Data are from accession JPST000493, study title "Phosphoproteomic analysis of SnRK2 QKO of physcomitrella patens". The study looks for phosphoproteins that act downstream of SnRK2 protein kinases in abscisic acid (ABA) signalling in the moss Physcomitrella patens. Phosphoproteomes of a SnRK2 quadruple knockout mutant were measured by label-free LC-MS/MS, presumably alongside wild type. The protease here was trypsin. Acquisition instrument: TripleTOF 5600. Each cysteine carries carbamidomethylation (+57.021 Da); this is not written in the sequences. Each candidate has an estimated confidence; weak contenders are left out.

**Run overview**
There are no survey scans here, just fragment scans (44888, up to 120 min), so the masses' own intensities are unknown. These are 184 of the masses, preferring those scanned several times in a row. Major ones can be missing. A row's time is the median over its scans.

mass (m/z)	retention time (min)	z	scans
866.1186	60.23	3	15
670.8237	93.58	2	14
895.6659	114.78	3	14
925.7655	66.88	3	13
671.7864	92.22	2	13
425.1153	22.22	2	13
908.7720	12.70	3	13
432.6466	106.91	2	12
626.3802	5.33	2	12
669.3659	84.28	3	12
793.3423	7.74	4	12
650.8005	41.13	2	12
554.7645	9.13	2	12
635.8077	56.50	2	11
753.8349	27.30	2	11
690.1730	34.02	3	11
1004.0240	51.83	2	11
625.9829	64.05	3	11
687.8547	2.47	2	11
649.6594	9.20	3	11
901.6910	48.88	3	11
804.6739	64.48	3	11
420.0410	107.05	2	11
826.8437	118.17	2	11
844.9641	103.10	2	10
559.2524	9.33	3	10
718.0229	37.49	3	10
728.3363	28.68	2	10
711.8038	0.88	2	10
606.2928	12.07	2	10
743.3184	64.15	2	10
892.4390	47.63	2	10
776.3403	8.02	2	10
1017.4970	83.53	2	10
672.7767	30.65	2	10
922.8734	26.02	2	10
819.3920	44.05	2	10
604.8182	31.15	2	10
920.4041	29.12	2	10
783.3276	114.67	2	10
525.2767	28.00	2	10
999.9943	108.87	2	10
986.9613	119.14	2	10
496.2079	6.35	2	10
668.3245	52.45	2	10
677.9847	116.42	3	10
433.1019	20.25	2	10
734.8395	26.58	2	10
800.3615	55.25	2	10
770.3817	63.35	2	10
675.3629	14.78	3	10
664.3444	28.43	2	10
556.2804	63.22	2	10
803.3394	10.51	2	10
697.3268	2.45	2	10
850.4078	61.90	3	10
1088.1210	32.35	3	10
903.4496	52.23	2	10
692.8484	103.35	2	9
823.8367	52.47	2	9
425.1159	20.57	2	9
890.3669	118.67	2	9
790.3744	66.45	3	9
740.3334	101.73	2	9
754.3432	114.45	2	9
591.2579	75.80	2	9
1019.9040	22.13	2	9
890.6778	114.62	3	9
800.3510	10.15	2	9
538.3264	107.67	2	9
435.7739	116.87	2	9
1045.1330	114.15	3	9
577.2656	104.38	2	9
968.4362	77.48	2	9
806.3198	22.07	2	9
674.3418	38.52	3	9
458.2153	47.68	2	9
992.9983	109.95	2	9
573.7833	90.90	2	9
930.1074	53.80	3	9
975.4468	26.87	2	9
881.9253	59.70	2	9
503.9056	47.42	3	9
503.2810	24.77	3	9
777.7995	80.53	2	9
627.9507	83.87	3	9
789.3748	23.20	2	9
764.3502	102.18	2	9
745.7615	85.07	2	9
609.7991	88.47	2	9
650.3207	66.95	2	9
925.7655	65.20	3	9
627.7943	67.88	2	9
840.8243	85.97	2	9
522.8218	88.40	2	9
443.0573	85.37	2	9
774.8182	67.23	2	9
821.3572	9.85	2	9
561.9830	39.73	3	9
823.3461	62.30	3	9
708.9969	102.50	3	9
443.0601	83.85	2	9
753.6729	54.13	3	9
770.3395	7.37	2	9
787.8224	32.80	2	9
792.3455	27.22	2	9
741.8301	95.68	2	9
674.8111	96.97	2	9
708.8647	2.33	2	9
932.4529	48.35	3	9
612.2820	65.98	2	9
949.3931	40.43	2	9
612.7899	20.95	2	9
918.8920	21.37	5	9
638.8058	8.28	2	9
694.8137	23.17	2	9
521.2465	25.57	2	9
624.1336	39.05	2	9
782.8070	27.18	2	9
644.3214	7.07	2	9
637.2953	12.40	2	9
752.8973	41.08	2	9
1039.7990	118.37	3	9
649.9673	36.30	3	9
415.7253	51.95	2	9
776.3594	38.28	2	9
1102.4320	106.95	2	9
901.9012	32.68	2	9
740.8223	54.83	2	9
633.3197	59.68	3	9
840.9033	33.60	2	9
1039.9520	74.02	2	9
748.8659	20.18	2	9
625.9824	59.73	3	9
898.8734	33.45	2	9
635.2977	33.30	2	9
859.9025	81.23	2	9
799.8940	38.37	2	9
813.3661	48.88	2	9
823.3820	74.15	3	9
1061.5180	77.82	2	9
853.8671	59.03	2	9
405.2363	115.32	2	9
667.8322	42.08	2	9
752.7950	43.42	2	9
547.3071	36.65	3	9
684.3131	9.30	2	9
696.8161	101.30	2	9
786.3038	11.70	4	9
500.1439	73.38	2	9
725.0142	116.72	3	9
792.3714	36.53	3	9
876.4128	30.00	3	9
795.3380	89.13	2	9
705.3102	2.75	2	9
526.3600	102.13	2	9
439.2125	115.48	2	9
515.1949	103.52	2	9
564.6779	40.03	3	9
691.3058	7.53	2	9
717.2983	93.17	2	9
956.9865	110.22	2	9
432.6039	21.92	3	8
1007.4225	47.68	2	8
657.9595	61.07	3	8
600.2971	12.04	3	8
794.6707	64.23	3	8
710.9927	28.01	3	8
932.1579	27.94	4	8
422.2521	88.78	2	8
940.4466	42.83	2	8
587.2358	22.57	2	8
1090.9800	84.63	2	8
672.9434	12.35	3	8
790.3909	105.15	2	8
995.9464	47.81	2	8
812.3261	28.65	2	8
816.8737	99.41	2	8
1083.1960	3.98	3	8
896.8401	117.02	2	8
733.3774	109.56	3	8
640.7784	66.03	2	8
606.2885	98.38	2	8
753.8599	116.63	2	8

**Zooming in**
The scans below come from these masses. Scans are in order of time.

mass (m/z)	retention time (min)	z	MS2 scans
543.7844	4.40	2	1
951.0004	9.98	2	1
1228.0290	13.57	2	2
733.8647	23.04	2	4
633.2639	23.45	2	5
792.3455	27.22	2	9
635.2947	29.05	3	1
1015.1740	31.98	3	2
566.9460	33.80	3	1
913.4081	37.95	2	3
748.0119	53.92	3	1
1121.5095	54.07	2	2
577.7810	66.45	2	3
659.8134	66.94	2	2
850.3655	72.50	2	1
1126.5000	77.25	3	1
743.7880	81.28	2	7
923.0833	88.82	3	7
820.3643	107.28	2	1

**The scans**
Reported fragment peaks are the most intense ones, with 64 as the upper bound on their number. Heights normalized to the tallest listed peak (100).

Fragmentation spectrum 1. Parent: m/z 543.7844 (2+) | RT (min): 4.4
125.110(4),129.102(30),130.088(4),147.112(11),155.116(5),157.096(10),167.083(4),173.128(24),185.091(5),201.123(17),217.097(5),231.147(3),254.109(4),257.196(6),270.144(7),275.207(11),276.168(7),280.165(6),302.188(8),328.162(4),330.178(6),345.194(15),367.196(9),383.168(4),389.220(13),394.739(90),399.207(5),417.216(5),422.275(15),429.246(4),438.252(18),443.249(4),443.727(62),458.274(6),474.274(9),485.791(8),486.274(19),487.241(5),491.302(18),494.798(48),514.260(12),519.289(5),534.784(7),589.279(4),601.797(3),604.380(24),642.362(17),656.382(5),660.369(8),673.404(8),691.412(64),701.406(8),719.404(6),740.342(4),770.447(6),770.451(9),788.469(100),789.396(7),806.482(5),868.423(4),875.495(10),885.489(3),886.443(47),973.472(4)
Candidate: LSPSLS[Phospho]FKK
Match confidence: very strong
Not ruled out: none found
Fragment assignments: 129.10 y1-H2O, 130.09 y1-NH3, 147.11 y1, 157.10 int. SP-CO, 167.08 int. SP-H2O, 173.13 a2, 185.09 int. SP, 201.12 b2, 257.20 y2-H2O, 275.21 y2, 276.17 int. FK, 280.17 b3-H2O, 367.20 b4-H2O, 394.74 y7-H3PO4^2, 422.28 y3, 438.25 y8-H3PO4^2, 443.73 y7^2, 487.24 y8^2, 491.30 y4-H3PO4, 494.80 precursor-H3PO4^2, 534.78 precursor-H2O^2, 589.28 y4, 604.38 y5-H3PO4, 691.41 y6-H3PO4, 740.34 int. PSLS[Phospho]FK, 788.47 y7-H3PO4, 789.40 y6, 868.42 y7-H2O, 875.50 y8-H3PO4, 886.44 y7, 973.47 y8

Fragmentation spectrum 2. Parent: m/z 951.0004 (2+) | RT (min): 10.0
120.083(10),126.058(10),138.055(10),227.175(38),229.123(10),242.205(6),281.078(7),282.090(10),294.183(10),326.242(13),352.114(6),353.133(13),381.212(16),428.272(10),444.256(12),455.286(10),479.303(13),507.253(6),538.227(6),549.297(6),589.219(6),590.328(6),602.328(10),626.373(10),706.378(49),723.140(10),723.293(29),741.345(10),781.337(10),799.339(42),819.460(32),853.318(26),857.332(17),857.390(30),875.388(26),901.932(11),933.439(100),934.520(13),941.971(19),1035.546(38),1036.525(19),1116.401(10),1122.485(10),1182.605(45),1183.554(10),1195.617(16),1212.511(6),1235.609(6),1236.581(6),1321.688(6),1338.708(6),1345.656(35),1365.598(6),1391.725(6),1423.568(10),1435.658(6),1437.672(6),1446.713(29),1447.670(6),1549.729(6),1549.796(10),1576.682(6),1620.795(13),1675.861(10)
Candidate: LLVETYFTDLPVEAYK
Match confidence: very strong
Not ruled out: none found
Fragment assignments: 120.08 immonium F, 227.18 b2, 326.24 b3, 381.21 y3, 455.29 b4, 706.38 y6, 819.46 y7, 1035.55 y9, 1182.61 y10, 1195.62 b10, 1345.66 y11, 1391.73 b12, 1446.71 y12

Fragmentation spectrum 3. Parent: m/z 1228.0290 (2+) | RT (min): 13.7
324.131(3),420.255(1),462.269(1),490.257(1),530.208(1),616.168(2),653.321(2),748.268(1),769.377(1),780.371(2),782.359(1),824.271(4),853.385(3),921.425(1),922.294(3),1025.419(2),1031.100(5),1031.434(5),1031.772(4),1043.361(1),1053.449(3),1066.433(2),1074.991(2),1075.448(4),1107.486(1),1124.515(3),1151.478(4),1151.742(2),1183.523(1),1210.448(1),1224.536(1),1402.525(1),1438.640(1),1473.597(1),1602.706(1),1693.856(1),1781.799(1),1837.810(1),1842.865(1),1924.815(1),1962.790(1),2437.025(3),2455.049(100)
Candidate: NQSGGSSGSGPTGEQAAEAEYEDVK
Match confidence: strong
Not ruled out: none found
Fragment assignments: 490.26 y4, 653.32 y5, 782.36 y6, 853.39 y7, 1107.49 y10-NH3, 1124.52 y10, 1438.64 y13, 1473.60 b17, 1837.81 y18, 1924.82 y19, 2455.05 precursor

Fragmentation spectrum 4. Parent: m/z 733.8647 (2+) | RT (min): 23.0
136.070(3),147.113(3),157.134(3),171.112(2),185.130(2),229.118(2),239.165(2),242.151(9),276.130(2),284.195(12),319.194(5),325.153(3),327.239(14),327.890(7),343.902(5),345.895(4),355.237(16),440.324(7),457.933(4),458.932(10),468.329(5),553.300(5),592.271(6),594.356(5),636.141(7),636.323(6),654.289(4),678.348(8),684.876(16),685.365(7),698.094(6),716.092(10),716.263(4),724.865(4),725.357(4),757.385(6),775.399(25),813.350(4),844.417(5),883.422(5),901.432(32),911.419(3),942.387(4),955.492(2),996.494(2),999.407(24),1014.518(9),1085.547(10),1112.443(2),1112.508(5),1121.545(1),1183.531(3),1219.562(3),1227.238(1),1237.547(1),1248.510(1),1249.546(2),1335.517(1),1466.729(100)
Candidate: LGLAIGS[Phospho]PGTSNATK
Match confidence: very strong
Not ruled out: none found
Fragment assignments: 147.11 y1, 157.13 int. LA-CO, 171.11 b2, 185.13 int. LA, 242.15 int. GLA, 284.20 b3, 319.19 y3, 327.24 a4, 355.24 b4, 592.27 y12^2, 594.36 b7-H3PO4, 678.35 y7, 684.88 precursor-H3PO4^2, 724.87 precursor-H2O^2, 725.36 precursor-NH3^2, 757.39 y8-H2O, 775.40 y8, 844.42 y9-H3PO4, 901.43 y10-H3PO4, 942.39 y9, 999.41 y10, 1014.52 y11-H3PO4, 1085.55 y12-H3PO4, 1112.51 y11, 1183.53 y12, 1219.56 b13, 1466.73 precursor

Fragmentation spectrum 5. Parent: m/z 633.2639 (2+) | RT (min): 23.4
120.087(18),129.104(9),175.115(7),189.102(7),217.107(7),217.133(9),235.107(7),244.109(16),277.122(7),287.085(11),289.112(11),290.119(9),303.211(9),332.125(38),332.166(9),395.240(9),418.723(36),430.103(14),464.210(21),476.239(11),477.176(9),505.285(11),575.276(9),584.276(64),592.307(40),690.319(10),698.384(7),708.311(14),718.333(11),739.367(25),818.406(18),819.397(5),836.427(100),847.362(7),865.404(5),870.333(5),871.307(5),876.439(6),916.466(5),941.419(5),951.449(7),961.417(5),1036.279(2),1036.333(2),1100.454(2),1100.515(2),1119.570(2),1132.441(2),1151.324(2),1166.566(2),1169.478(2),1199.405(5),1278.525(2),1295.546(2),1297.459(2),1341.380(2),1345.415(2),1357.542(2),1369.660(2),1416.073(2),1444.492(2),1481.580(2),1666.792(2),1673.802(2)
Candidate: S[Phospho]FDPFSSDRK
Match confidence: very strong
Not ruled out: none found
Fragment assignments: 129.10 y1-H2O, 235.11 int. FS, 303.21 y2, 332.13 b3-H3PO4, 418.72 y7^2, 430.10 b3, 476.24 y8^2, 575.28 y5-NH3, 584.28 precursor-H3PO4^2, 592.31 y5, 690.32 int. PFSSDR, 739.37 y6, 818.41 y7-H2O, 819.40 y7-NH3, 836.43 y7, 951.45 y8

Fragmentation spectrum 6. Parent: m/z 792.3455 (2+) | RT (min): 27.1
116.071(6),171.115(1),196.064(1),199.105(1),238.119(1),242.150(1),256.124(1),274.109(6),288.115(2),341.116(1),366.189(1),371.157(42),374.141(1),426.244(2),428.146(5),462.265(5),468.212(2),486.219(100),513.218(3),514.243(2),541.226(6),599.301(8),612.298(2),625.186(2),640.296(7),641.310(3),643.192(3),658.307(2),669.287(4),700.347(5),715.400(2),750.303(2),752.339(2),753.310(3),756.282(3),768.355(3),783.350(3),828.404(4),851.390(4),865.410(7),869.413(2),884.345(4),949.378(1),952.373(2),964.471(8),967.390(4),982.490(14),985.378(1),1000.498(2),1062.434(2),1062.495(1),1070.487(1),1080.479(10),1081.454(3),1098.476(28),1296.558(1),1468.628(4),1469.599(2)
Candidate: VSS[Phospho]SSDLQTIPTGDP
Match confidence: very weak
Not ruled out: VSSS[Phospho]SDLQTIPTGDP, very weak; VS[Phospho]SSSDLQTIPTGDP, very weak; VSSSS[Phospho]DLQTIPTGDP, very weak
Same sequence; the site is what is uncertain.
Fragment assignments (best match): 116.07 y1, 199.11 int. PT, 242.15 int. LQ, 288.12 y3, 371.16 y4-H2O, 468.21 y5-H2O, 486.22 y5, 599.30 y6, 625.19 b6-H2O, 643.19 b6, 658.31 b7-H3PO4, 700.35 y7, 756.28 b7, 783.35 precursor-H2O^2, 828.40 y8, 884.35 b8, 967.39 b9-H2O, 985.38 b9, 1000.50 b10-H3PO4, 1080.48 b10-H2O, 1081.45 b10-NH3, 1098.48 b10, 1296.56 b12, 1468.63 b14

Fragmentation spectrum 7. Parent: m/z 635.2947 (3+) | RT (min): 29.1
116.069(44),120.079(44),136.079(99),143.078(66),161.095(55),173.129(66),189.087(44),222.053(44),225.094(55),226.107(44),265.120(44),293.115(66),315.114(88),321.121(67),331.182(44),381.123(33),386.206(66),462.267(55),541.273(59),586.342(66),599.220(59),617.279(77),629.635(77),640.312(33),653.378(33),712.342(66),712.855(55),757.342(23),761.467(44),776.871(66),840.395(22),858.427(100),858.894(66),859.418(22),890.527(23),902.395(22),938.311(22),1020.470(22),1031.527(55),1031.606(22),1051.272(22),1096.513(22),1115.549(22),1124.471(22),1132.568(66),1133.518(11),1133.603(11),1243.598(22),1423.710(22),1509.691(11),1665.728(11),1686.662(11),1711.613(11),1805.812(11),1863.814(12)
Candidate: STYEYQTTEFLHEQK
Match confidence: strong
Not ruled out: none found
Fragment assignments: 120.08 immonium F, 161.10 a2, 189.09 b2, 386.21 y3-H2O, 541.27 y4, 712.34 y11^2, 776.87 y12^2, 1031.53 y8, 1115.55 y9-NH3, 1132.57 y9, 1243.60 y10-NH3, 1423.71 y11

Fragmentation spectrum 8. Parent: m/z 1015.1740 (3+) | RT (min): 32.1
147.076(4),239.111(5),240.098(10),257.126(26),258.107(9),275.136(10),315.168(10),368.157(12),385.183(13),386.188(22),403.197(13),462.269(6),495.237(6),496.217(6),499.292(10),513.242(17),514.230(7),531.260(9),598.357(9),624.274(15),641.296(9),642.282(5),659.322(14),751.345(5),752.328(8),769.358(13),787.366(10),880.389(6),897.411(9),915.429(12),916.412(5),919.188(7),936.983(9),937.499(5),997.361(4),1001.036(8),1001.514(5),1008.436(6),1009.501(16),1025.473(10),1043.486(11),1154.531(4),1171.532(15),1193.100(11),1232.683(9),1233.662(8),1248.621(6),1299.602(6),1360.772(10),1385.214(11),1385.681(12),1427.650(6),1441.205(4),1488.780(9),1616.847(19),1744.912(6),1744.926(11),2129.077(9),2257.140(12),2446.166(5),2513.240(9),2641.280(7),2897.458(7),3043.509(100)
Candidate: NSLALVLQHQQQQQQQQQQQQQQQQ
Match confidence: very strong
Not ruled out: none found
Fragment assignments: 147.08 y1, 257.13 y2-H2O, 258.11 y2-NH3, 275.14 y2, 315.17 b3, 385.18 y3-H2O, 403.20 y3, 499.29 b5, 513.24 y4-H2O, 514.23 y4-NH3, 531.26 y4, 598.36 b6, 642.28 y5-NH3, 659.32 y5, 787.37 y6, 915.43 y7, 936.98 b16^2, 1001.04 b17^2, 1009.50 precursor-NH3^3, 1043.49 y8, 1154.53 y9-NH3, 1171.53 y9, 1193.10 b20^2, 1232.68 b11, 1248.62 b21-NH3^2, 1299.60 y10, 1385.21 b23^2, 1427.65 y11, 1488.78 b13, 1616.85 b14, 1744.91 b15, 2129.08 b18, 2257.14 b19, 2446.17 y19, 2513.24 b21, 2641.28 b22, 2897.46 b24, 3043.51 precursor

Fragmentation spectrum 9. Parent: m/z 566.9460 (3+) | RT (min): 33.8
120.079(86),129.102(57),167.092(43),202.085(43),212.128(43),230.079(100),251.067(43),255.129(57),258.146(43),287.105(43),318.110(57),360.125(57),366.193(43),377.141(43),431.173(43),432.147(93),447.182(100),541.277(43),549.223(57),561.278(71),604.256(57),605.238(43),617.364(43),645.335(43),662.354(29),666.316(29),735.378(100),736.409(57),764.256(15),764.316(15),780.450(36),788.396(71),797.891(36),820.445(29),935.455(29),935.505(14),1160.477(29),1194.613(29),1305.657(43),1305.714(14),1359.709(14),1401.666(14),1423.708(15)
Candidate: NDFQIGHVHFVEEK
Match confidence: strong
Not ruled out: none found
Fragment assignments: 120.08 immonium F, 129.10 y1-H2O, 202.09 a2, 230.08 b2, 258.15 y2-H2O, 360.13 b3-NH3, 377.14 b3, 541.28 y9^2, 561.28 precursor-NH3^3, 735.38 y12^2, 788.40 y6, 1194.61 y10, 1305.66 y11-NH3

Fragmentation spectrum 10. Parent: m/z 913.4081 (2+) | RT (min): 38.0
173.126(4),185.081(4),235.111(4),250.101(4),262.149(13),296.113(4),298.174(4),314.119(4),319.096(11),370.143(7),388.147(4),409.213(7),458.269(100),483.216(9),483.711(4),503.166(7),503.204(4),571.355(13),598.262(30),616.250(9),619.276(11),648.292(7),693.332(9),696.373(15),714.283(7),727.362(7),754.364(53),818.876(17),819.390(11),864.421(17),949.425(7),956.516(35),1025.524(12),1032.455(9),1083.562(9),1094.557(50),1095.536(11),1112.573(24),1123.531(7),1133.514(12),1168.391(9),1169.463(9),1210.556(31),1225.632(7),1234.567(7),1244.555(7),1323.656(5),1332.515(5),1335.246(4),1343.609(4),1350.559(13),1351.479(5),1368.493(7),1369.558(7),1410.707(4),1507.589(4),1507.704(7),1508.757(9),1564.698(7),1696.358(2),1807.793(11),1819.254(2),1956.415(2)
Candidate: [Acetyl]-M[Oxidation]EPSISS[Phospho]PNSSLPVSR
Match confidence: very strong
Not ruled out: none found
Fragment assignments: 262.15 y2, 298.17 int. PSI, 319.10 b2, 388.15 a3, 458.27 y4, 571.36 y5, 598.26 b5-H2O, 754.36 y14^2, 818.88 y15^2, 864.42 precursor-H3PO4^2, 956.52 y9, 1025.52 y10-H3PO4, 1112.57 y11-H3PO4, 1123.53 y10, 1210.56 y11, 1225.63 y12-H3PO4, 1323.66 y12, 1507.70 y14

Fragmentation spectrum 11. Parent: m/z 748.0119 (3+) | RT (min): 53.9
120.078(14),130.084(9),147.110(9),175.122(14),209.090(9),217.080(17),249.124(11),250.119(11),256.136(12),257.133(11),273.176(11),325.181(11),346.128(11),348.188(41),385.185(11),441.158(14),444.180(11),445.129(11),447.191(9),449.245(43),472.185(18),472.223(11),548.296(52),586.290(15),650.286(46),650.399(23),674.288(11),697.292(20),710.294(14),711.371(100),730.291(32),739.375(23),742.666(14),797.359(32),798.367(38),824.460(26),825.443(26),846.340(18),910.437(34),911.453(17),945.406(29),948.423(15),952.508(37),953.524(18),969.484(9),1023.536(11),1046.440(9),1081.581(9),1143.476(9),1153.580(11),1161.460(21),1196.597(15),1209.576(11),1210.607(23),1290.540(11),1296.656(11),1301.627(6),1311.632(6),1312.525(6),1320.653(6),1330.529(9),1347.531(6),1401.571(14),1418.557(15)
Candidate: GTGPDSAEMVTDEGAIYVTSNK
Match confidence: strong
Not ruled out: none found
Fragment assignments: 130.08 y1-NH3, 346.13 int. TDE, 348.19 y3, 447.19 int. MVTD, 548.30 y5, 697.29 b8-H2O, 711.37 y6, 824.46 y7, 846.34 b9, 945.41 b10, 952.51 y9, 1046.44 b11, 1143.48 b12-H2O, 1161.46 b12, 1196.60 y11, 1290.54 b13, 1347.53 b14, 1418.56 b15

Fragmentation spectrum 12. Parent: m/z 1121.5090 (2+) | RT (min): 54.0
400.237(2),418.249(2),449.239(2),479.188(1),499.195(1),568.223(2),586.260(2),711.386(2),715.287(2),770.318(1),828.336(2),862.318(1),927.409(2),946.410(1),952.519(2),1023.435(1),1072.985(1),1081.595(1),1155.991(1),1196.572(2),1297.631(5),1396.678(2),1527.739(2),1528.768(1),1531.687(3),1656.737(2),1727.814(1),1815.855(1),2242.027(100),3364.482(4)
Candidate: GTGPDSAEMVTDEGAIYVTSNK
Match confidence: strong
Not ruled out: none found
Fragment assignments: 449.24 y4, 715.29 b8, 828.34 b9-H2O, 952.52 y9, 1196.57 y11, 1297.63 y12, 1396.68 y13, 1527.74 y14, 1531.69 b16, 1727.81 y16, 2242.03 precursor

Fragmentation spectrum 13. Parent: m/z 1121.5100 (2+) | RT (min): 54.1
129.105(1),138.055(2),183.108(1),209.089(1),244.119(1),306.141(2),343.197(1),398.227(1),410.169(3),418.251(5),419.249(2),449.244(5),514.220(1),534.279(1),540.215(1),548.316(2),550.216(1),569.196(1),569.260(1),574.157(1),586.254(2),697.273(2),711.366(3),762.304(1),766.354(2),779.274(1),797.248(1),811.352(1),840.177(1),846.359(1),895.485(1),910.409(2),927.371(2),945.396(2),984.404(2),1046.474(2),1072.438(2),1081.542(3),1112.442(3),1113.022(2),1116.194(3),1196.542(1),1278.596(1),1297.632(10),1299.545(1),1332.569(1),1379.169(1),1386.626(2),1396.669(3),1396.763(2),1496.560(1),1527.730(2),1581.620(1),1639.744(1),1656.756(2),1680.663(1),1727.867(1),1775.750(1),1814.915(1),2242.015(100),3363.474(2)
The same precursor as scan 12 and at about the same time. Shared peaks include that scan's y4, y12, y13 and y14.
Candidate: GTGPDSAEMVTDEGAIYVTSNK
Match confidence: strong
Not ruled out: none found
Fragment assignments: 410.17 b5-H2O, 449.24 y4, 586.25 b7, 697.27 b8-H2O, 711.37 y6, 895.49 y8, 927.37 b10-H2O, 945.40 b10, 1081.54 y10, 1297.63 y12, 1396.67 y13, 1527.73 y14, 1639.74 y15-NH3, 1656.76 y15, 1775.75 b18-H2O, 2242.02 precursor

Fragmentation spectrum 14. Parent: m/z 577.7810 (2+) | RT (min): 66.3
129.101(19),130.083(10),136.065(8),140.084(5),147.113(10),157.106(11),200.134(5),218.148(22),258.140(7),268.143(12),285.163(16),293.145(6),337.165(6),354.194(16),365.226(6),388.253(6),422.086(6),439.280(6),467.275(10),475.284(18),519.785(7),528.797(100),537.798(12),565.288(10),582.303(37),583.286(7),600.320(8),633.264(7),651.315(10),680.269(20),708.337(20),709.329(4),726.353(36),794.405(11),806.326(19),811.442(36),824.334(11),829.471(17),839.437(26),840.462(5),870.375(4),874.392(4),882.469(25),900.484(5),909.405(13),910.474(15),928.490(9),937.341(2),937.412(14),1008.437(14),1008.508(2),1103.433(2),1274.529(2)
Candidate: RQS[Phospho]LDSGLAK
Match confidence: very strong
Not ruled out: none found
Fragment assignments: 129.10 y1-H2O, 130.08 y1-NH3, 147.11 y1, 218.15 y2, 268.14 b2-NH3, 285.16 b2, 354.19 b3-H3PO4, 388.25 y4, 467.28 b4-H3PO4, 475.28 y5, 528.80 precursor-H3PO4^2, 582.30 b5-H3PO4, 680.27 b5, 726.35 b7-H3PO4, 806.33 b7-H2O, 824.33 b7, 839.44 b8-H3PO4, 870.38 y8, 900.48 y9-H3PO4, 910.47 b9-H3PO4, 937.41 b8, 1008.44 b9

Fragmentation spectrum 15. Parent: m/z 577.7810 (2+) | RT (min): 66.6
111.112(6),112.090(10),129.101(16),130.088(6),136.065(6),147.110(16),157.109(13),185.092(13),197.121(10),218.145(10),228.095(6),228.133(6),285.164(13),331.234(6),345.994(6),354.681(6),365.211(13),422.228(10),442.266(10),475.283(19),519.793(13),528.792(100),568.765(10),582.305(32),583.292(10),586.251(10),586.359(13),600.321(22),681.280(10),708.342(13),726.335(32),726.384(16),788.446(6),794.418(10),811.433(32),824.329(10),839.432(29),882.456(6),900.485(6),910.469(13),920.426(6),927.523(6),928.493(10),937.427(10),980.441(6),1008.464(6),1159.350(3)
The same precursor as scan 14 and at about the same time. The peaks in common include scan 14's b2, b7, b8, y1 and y5.
Candidate: RQS[Phospho]LDSGLAK
Match confidence: strong
Not ruled out: RQSLDS[Phospho]GLAK, very weak
Same sequence; the site is what is uncertain.
Fragment assignments (best match): 129.10 y1-H2O, 130.09 y1-NH3, 147.11 y1, 285.16 b2, 331.23 y3, 475.28 y5, 528.79 precursor-H3PO4^2, 582.31 b5-H3PO4, 824.33 b7, 839.43 b8-H3PO4, 900.49 y9-H3PO4, 910.47 b9-H3PO4, 937.43 b8, 980.44 y9-H2O, 1008.46 b9

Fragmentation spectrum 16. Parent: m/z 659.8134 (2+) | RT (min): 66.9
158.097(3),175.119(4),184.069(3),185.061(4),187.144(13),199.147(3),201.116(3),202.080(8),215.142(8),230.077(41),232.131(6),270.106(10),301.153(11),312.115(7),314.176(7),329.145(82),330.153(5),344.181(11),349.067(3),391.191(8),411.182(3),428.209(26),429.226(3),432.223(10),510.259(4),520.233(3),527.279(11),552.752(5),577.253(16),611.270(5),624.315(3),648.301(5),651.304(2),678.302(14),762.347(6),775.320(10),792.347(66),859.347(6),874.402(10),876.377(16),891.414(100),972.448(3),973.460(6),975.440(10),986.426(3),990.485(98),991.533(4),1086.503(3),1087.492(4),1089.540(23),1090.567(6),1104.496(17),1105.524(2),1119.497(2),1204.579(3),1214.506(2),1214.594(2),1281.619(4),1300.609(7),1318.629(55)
Candidate: NDVVVNTGESER
Match confidence: very strong
Not ruled out: none found
Fragment assignments: 175.12 y1, 202.08 a2, 230.08 b2, 301.15 a3, 312.12 b3-NH3, 329.15 b3, 391.19 y3, 411.18 b4-NH3, 428.21 b4, 510.26 b5-NH3, 520.23 y4, 527.28 b5, 577.25 y5, 651.30 precursor-NH3^2, 678.30 y6, 775.32 y7-NH3, 792.35 y7, 874.40 y8-NH3, 891.41 y8, 973.46 y9-NH3, 990.49 y9, 1089.54 y10, 1204.58 y11
Further peaks fit a co-eluting peptide: TIEVNNTDAEGR, 2+, precursor 659.81. Ions: 344.18 b3, 876.38 y8, 975.44 y9, 1087.49 b10

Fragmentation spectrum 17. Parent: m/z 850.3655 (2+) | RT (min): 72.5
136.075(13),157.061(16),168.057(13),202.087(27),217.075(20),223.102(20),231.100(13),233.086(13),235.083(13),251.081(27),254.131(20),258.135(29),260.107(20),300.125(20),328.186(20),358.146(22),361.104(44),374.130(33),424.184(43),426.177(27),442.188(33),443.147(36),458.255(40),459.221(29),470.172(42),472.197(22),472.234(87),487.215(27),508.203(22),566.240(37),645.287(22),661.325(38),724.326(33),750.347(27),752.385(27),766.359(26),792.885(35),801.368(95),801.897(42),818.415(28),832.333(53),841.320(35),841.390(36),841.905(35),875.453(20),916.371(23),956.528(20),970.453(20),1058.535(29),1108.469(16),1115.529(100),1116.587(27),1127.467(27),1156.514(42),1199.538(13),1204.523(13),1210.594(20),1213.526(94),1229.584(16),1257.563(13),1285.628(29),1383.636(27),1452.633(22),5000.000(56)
Candidate: NSDGLGGEWEVLS[Phospho]EK
Match confidence: very strong
Not ruled out: none found
Fragment assignments: 374.13 b4, 443.15 y3, 458.26 y4-H3PO4, 459.22 a5, 487.22 b5, 801.37 precursor-H3PO4^2, 916.37 b9, 1058.54 y9-H3PO4, 1115.53 y10-H3PO4, 1127.47 b11-NH3, 1156.51 y9, 1213.53 y10, 1229.58 a12, 1257.56 b12, 1285.63 y12-H3PO4, 1383.64 y12

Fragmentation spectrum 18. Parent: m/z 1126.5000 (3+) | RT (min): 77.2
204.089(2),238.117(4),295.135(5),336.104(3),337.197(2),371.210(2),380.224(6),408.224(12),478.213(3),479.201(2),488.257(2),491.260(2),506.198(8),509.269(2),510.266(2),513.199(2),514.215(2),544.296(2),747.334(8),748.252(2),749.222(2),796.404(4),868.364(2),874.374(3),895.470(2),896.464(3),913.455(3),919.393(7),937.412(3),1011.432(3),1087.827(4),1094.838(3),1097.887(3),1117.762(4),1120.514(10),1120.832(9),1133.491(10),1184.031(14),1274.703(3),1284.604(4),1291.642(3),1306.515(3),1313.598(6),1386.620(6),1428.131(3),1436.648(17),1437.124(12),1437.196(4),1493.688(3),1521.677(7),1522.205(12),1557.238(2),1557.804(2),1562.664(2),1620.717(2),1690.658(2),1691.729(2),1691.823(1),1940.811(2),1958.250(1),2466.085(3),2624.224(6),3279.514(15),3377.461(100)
Candidate: S[Phospho]PAGITFGTVTPEVLHQQQEEEGDEGEQER
Match confidence: strong
Not ruled out: none found
Fragment assignments: 238.12 b3-H3PO4, 295.14 b4-H3PO4, 408.22 b5-H3PO4, 506.20 b5, 509.27 b6-H3PO4, 747.33 y6, 919.39 y8, 1011.43 y17-H2O^2, 1120.51 precursor-H2O^3, 1120.83 precursor-NH3^3, 1133.49 y19^2, 1184.03 y20^2, 1306.52 y11, 1428.13 y25-NH3^2, 1436.65 y25^2, 1521.68 y27^2, 1557.24 y28^2, 1690.66 y14, 1940.81 y16, 2466.09 y21, 3377.46 precursor

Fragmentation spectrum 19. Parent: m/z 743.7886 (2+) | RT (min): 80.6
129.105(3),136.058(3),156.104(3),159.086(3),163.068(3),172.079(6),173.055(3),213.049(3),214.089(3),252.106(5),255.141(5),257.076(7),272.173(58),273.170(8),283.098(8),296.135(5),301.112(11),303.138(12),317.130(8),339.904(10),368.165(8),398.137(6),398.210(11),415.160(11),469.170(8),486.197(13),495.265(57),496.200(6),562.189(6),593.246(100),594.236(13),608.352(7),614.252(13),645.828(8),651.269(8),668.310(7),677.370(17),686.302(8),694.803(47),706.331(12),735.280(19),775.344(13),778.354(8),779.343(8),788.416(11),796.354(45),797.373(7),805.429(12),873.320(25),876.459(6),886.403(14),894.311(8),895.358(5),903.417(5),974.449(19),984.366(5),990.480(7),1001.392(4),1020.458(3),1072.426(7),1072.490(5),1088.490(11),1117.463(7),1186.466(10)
Candidate: DGQNAQS[Phospho]LPGS[Phospho]PR
Match confidence: very strong
Not ruled out: none found
Fragment assignments: 173.06 b2, 255.14 y2-NH3, 272.17 y2, 301.11 b3, 398.14 b4-NH3, 398.21 y4-H3PO4, 415.16 b4, 469.17 b5-NH3, 486.20 b5, 495.27 y5-H3PO4, 496.20 y4, 593.25 y5, 608.35 y6-H3PO4, 614.25 b6, 694.80 precursor-H3PO4^2, 706.33 y6, 735.28 precursor-NH3^2, 775.34 y7-H3PO4, 796.35 b8-H3PO4, 873.32 y7, 903.42 y8-H3PO4, 974.45 y9-H3PO4, 984.37 y8-NH3, 1001.39 y8, 1072.43 y9, 1088.49 y10-H3PO4, 1186.47 y10

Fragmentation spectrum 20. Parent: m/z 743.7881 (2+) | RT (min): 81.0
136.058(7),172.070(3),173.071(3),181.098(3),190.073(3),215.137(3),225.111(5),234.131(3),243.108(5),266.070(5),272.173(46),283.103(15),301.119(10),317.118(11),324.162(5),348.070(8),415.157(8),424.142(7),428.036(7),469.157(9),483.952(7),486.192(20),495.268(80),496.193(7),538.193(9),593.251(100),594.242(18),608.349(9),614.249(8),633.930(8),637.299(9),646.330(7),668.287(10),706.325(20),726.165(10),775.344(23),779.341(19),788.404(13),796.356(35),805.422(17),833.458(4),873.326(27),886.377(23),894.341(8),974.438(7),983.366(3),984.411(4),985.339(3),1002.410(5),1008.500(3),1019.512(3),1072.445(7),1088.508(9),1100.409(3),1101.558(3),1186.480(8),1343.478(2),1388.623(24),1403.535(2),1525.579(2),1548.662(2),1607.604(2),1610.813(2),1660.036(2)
The same precursor as scan 19 and at about the same time. The peaks in common include that scan's b5, b6, y2, y4, y5, y6, y7 and y10.
Candidate: DGQNAQS[Phospho]LPGS[Phospho]PR
Match confidence: very strong
Not ruled out: none found
Fragment assignments: 243.11 int. QN, 272.17 y2, 283.10 b3-H2O, 301.12 b3, 415.16 b4, 486.19 b5, 495.27 y5-H3PO4, 496.19 y4, 593.25 y5, 608.35 y6-H3PO4, 614.25 b6, 637.30 y12-H3PO4^2, 706.33 y6, 775.34 y7-H3PO4, 796.36 b8-H3PO4, 873.33 y7, 894.34 b8, 974.44 y9-H3PO4, 983.37 y8-H2O, 1088.51 y10-H3PO4, 1186.48 y10

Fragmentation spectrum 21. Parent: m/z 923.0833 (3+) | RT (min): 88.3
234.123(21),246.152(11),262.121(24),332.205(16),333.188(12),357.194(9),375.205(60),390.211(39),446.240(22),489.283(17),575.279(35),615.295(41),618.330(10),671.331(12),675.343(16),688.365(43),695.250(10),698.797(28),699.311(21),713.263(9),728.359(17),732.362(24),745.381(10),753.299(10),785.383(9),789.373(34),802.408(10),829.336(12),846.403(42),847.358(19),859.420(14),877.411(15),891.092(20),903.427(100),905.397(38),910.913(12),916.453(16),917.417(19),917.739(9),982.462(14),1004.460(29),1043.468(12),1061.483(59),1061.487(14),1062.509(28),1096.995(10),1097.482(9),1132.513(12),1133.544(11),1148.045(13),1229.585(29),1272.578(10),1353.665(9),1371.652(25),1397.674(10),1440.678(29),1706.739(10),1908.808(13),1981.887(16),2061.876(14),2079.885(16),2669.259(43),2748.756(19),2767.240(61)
Candidate: NFLAELGGGGPDGSVS[Phospho]PAGTGGGGGEVGSAR
Match confidence: very strong
Not ruled out: none found
Fragment assignments: 234.12 a2, 246.15 y2, 262.12 b2, 333.19 y3, 357.19 b3-H2O, 375.21 b3, 390.21 y4, 446.24 b4, 489.28 y5, 575.28 b5, 615.30 y15^2, 618.33 y6, 671.33 b6-NH3, 675.34 y7, 688.37 b6, 698.80 y16^2, 728.36 b7-NH3, 732.36 y8, 745.38 b7, 785.38 b8-NH3, 789.37 y9, 802.41 b8, 846.40 y10, 859.42 b9, 877.41 y21-H3PO4^2, 903.43 y11, 916.45 b10, 917.42 precursor-NH3^3, 1004.46 y12, 1043.47 y13-H2O, 1061.49 y13, 1097.00 y26^2, 1132.51 y14, 1148.05 y28-H3PO4^2, 1229.59 y15, 1272.58 b14, 1353.67 b15-H2O, 1371.65 b15, 1397.67 y17-H3PO4, 1440.68 b16-H3PO4, 1706.74 b18, 1908.81 y22, 1981.89 y25-H3PO4, 2061.88 y25-H2O, 2079.89 y25, 2767.24 precursor

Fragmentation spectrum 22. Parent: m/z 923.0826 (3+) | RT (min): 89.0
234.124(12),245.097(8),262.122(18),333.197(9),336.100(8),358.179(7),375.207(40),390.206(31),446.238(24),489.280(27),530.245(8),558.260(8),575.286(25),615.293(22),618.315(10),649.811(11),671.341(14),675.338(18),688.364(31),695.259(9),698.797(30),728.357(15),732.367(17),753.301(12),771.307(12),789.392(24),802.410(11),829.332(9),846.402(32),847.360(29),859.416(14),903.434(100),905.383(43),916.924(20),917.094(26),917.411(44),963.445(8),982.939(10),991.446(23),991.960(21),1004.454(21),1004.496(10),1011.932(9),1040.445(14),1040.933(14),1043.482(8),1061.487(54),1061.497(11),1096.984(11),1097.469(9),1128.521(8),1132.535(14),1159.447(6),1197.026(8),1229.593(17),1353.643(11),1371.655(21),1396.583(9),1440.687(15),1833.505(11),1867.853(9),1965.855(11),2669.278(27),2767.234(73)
The same precursor as scan 21. The peaks in common include that scan's y10, y11, y13, y14, y15, y15^2, y16^2 and y26^2.
Candidate: NFLAELGGGGPDGSVS[Phospho]PAGTGGGGGEVGSAR
Match confidence: very strong
Not ruled out: none found
Fragment assignments: 234.12 a2, 245.10 b2-NH3, 262.12 b2, 358.18 b3-NH3, 375.21 b3, 390.21 y4, 446.24 b4, 489.28 y5, 558.26 b5-NH3, 575.29 b5, 615.29 y15^2, 618.32 y6, 649.81 y16-H3PO4^2, 671.34 b6-NH3, 675.34 y7, 688.36 b6, 698.80 y16^2, 728.36 b7-NH3, 732.37 y8, 789.39 y9, 802.41 b8, 846.40 y10, 859.42 b9, 903.43 y11, 917.09 precursor-H2O^3, 917.41 precursor-NH3^3, 991.45 y25-H3PO4^2, 1011.93 y24^2, 1040.45 y25^2, 1043.48 y13-H2O, 1061.50 y13, 1096.98 y26^2, 1128.52 b12, 1132.54 y14, 1197.03 y28^2, 1229.59 y15, 1353.64 b15-H2O, 1371.66 b15, 1396.58 y16, 1440.69 b16-H3PO4, 1867.85 y23-H3PO4, 1965.86 y23, 2767.23 precursor

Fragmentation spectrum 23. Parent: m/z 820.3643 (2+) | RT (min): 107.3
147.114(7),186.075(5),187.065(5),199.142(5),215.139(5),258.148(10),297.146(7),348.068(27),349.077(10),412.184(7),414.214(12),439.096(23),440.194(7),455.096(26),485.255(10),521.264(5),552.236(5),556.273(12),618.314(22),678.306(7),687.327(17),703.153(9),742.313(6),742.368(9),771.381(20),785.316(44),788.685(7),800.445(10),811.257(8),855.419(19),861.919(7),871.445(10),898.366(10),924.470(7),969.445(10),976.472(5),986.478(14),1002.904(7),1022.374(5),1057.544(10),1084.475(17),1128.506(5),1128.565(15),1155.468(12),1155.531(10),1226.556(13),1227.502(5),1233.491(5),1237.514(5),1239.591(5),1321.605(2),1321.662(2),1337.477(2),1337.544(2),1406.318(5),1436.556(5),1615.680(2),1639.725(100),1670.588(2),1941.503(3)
Candidate: DAVQAADAIS[Phospho]PSTEGK
Match confidence: strong
Not ruled out: none found
Fragment assignments: 147.11 y1, 258.15 a3, 521.26 y5, 556.27 b6, 618.31 y6, 687.33 y7-H3PO4, 771.38 precursor-H3PO4^2, 785.32 y7, 855.42 b9, 871.45 y9-H3PO4, 969.45 y9, 986.48 y10-H3PO4, 1057.54 y11-H3PO4, 1084.48 y10, 1128.57 y12-H3PO4, 1226.56 y12, 1337.54 y13-NH3

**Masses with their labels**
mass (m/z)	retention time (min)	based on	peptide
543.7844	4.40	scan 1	LSPSLS[Phospho]FKK
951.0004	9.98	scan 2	LLVETYFTDLPVEAYK
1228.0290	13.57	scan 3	NQSGGSSGSGPTGEQAAEAEYEDVK
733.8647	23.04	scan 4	LGLAIGS[Phospho]PGTSNATK
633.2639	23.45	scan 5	S[Phospho]FDPFSSDRK
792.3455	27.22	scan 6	VSS[Phospho]SSDLQTIPTGDP (site uncertain)
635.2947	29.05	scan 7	STYEYQTTEFLHEQK
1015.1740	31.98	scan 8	NSLALVLQHQQQQQQQQQQQQQQQQ
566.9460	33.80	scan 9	NDFQIGHVHFVEEK
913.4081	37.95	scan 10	[Acetyl]-M[Oxidation]EPSISS[Phospho]PNSSLPVSR
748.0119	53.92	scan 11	GTGPDSAEMVTDEGAIYVTSNK
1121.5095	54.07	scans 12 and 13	GTGPDSAEMVTDEGAIYVTSNK
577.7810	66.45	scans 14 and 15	RQS[Phospho]LDSGLAK
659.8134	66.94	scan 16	NDVVVNTGESER
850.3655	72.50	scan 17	NSDGLGGEWEVLS[Phospho]EK
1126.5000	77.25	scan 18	S[Phospho]PAGITFGTVTPEVLHQQQEEEGDEGEQER
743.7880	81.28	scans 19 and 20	DGQNAQS[Phospho]LPGS[Phospho]PR
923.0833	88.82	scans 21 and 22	NFLAELGGGGPDGSVS[Phospho]PAGTGGGGGEVGSAR
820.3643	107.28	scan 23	DAVQAADAIS[Phospho]PSTEGK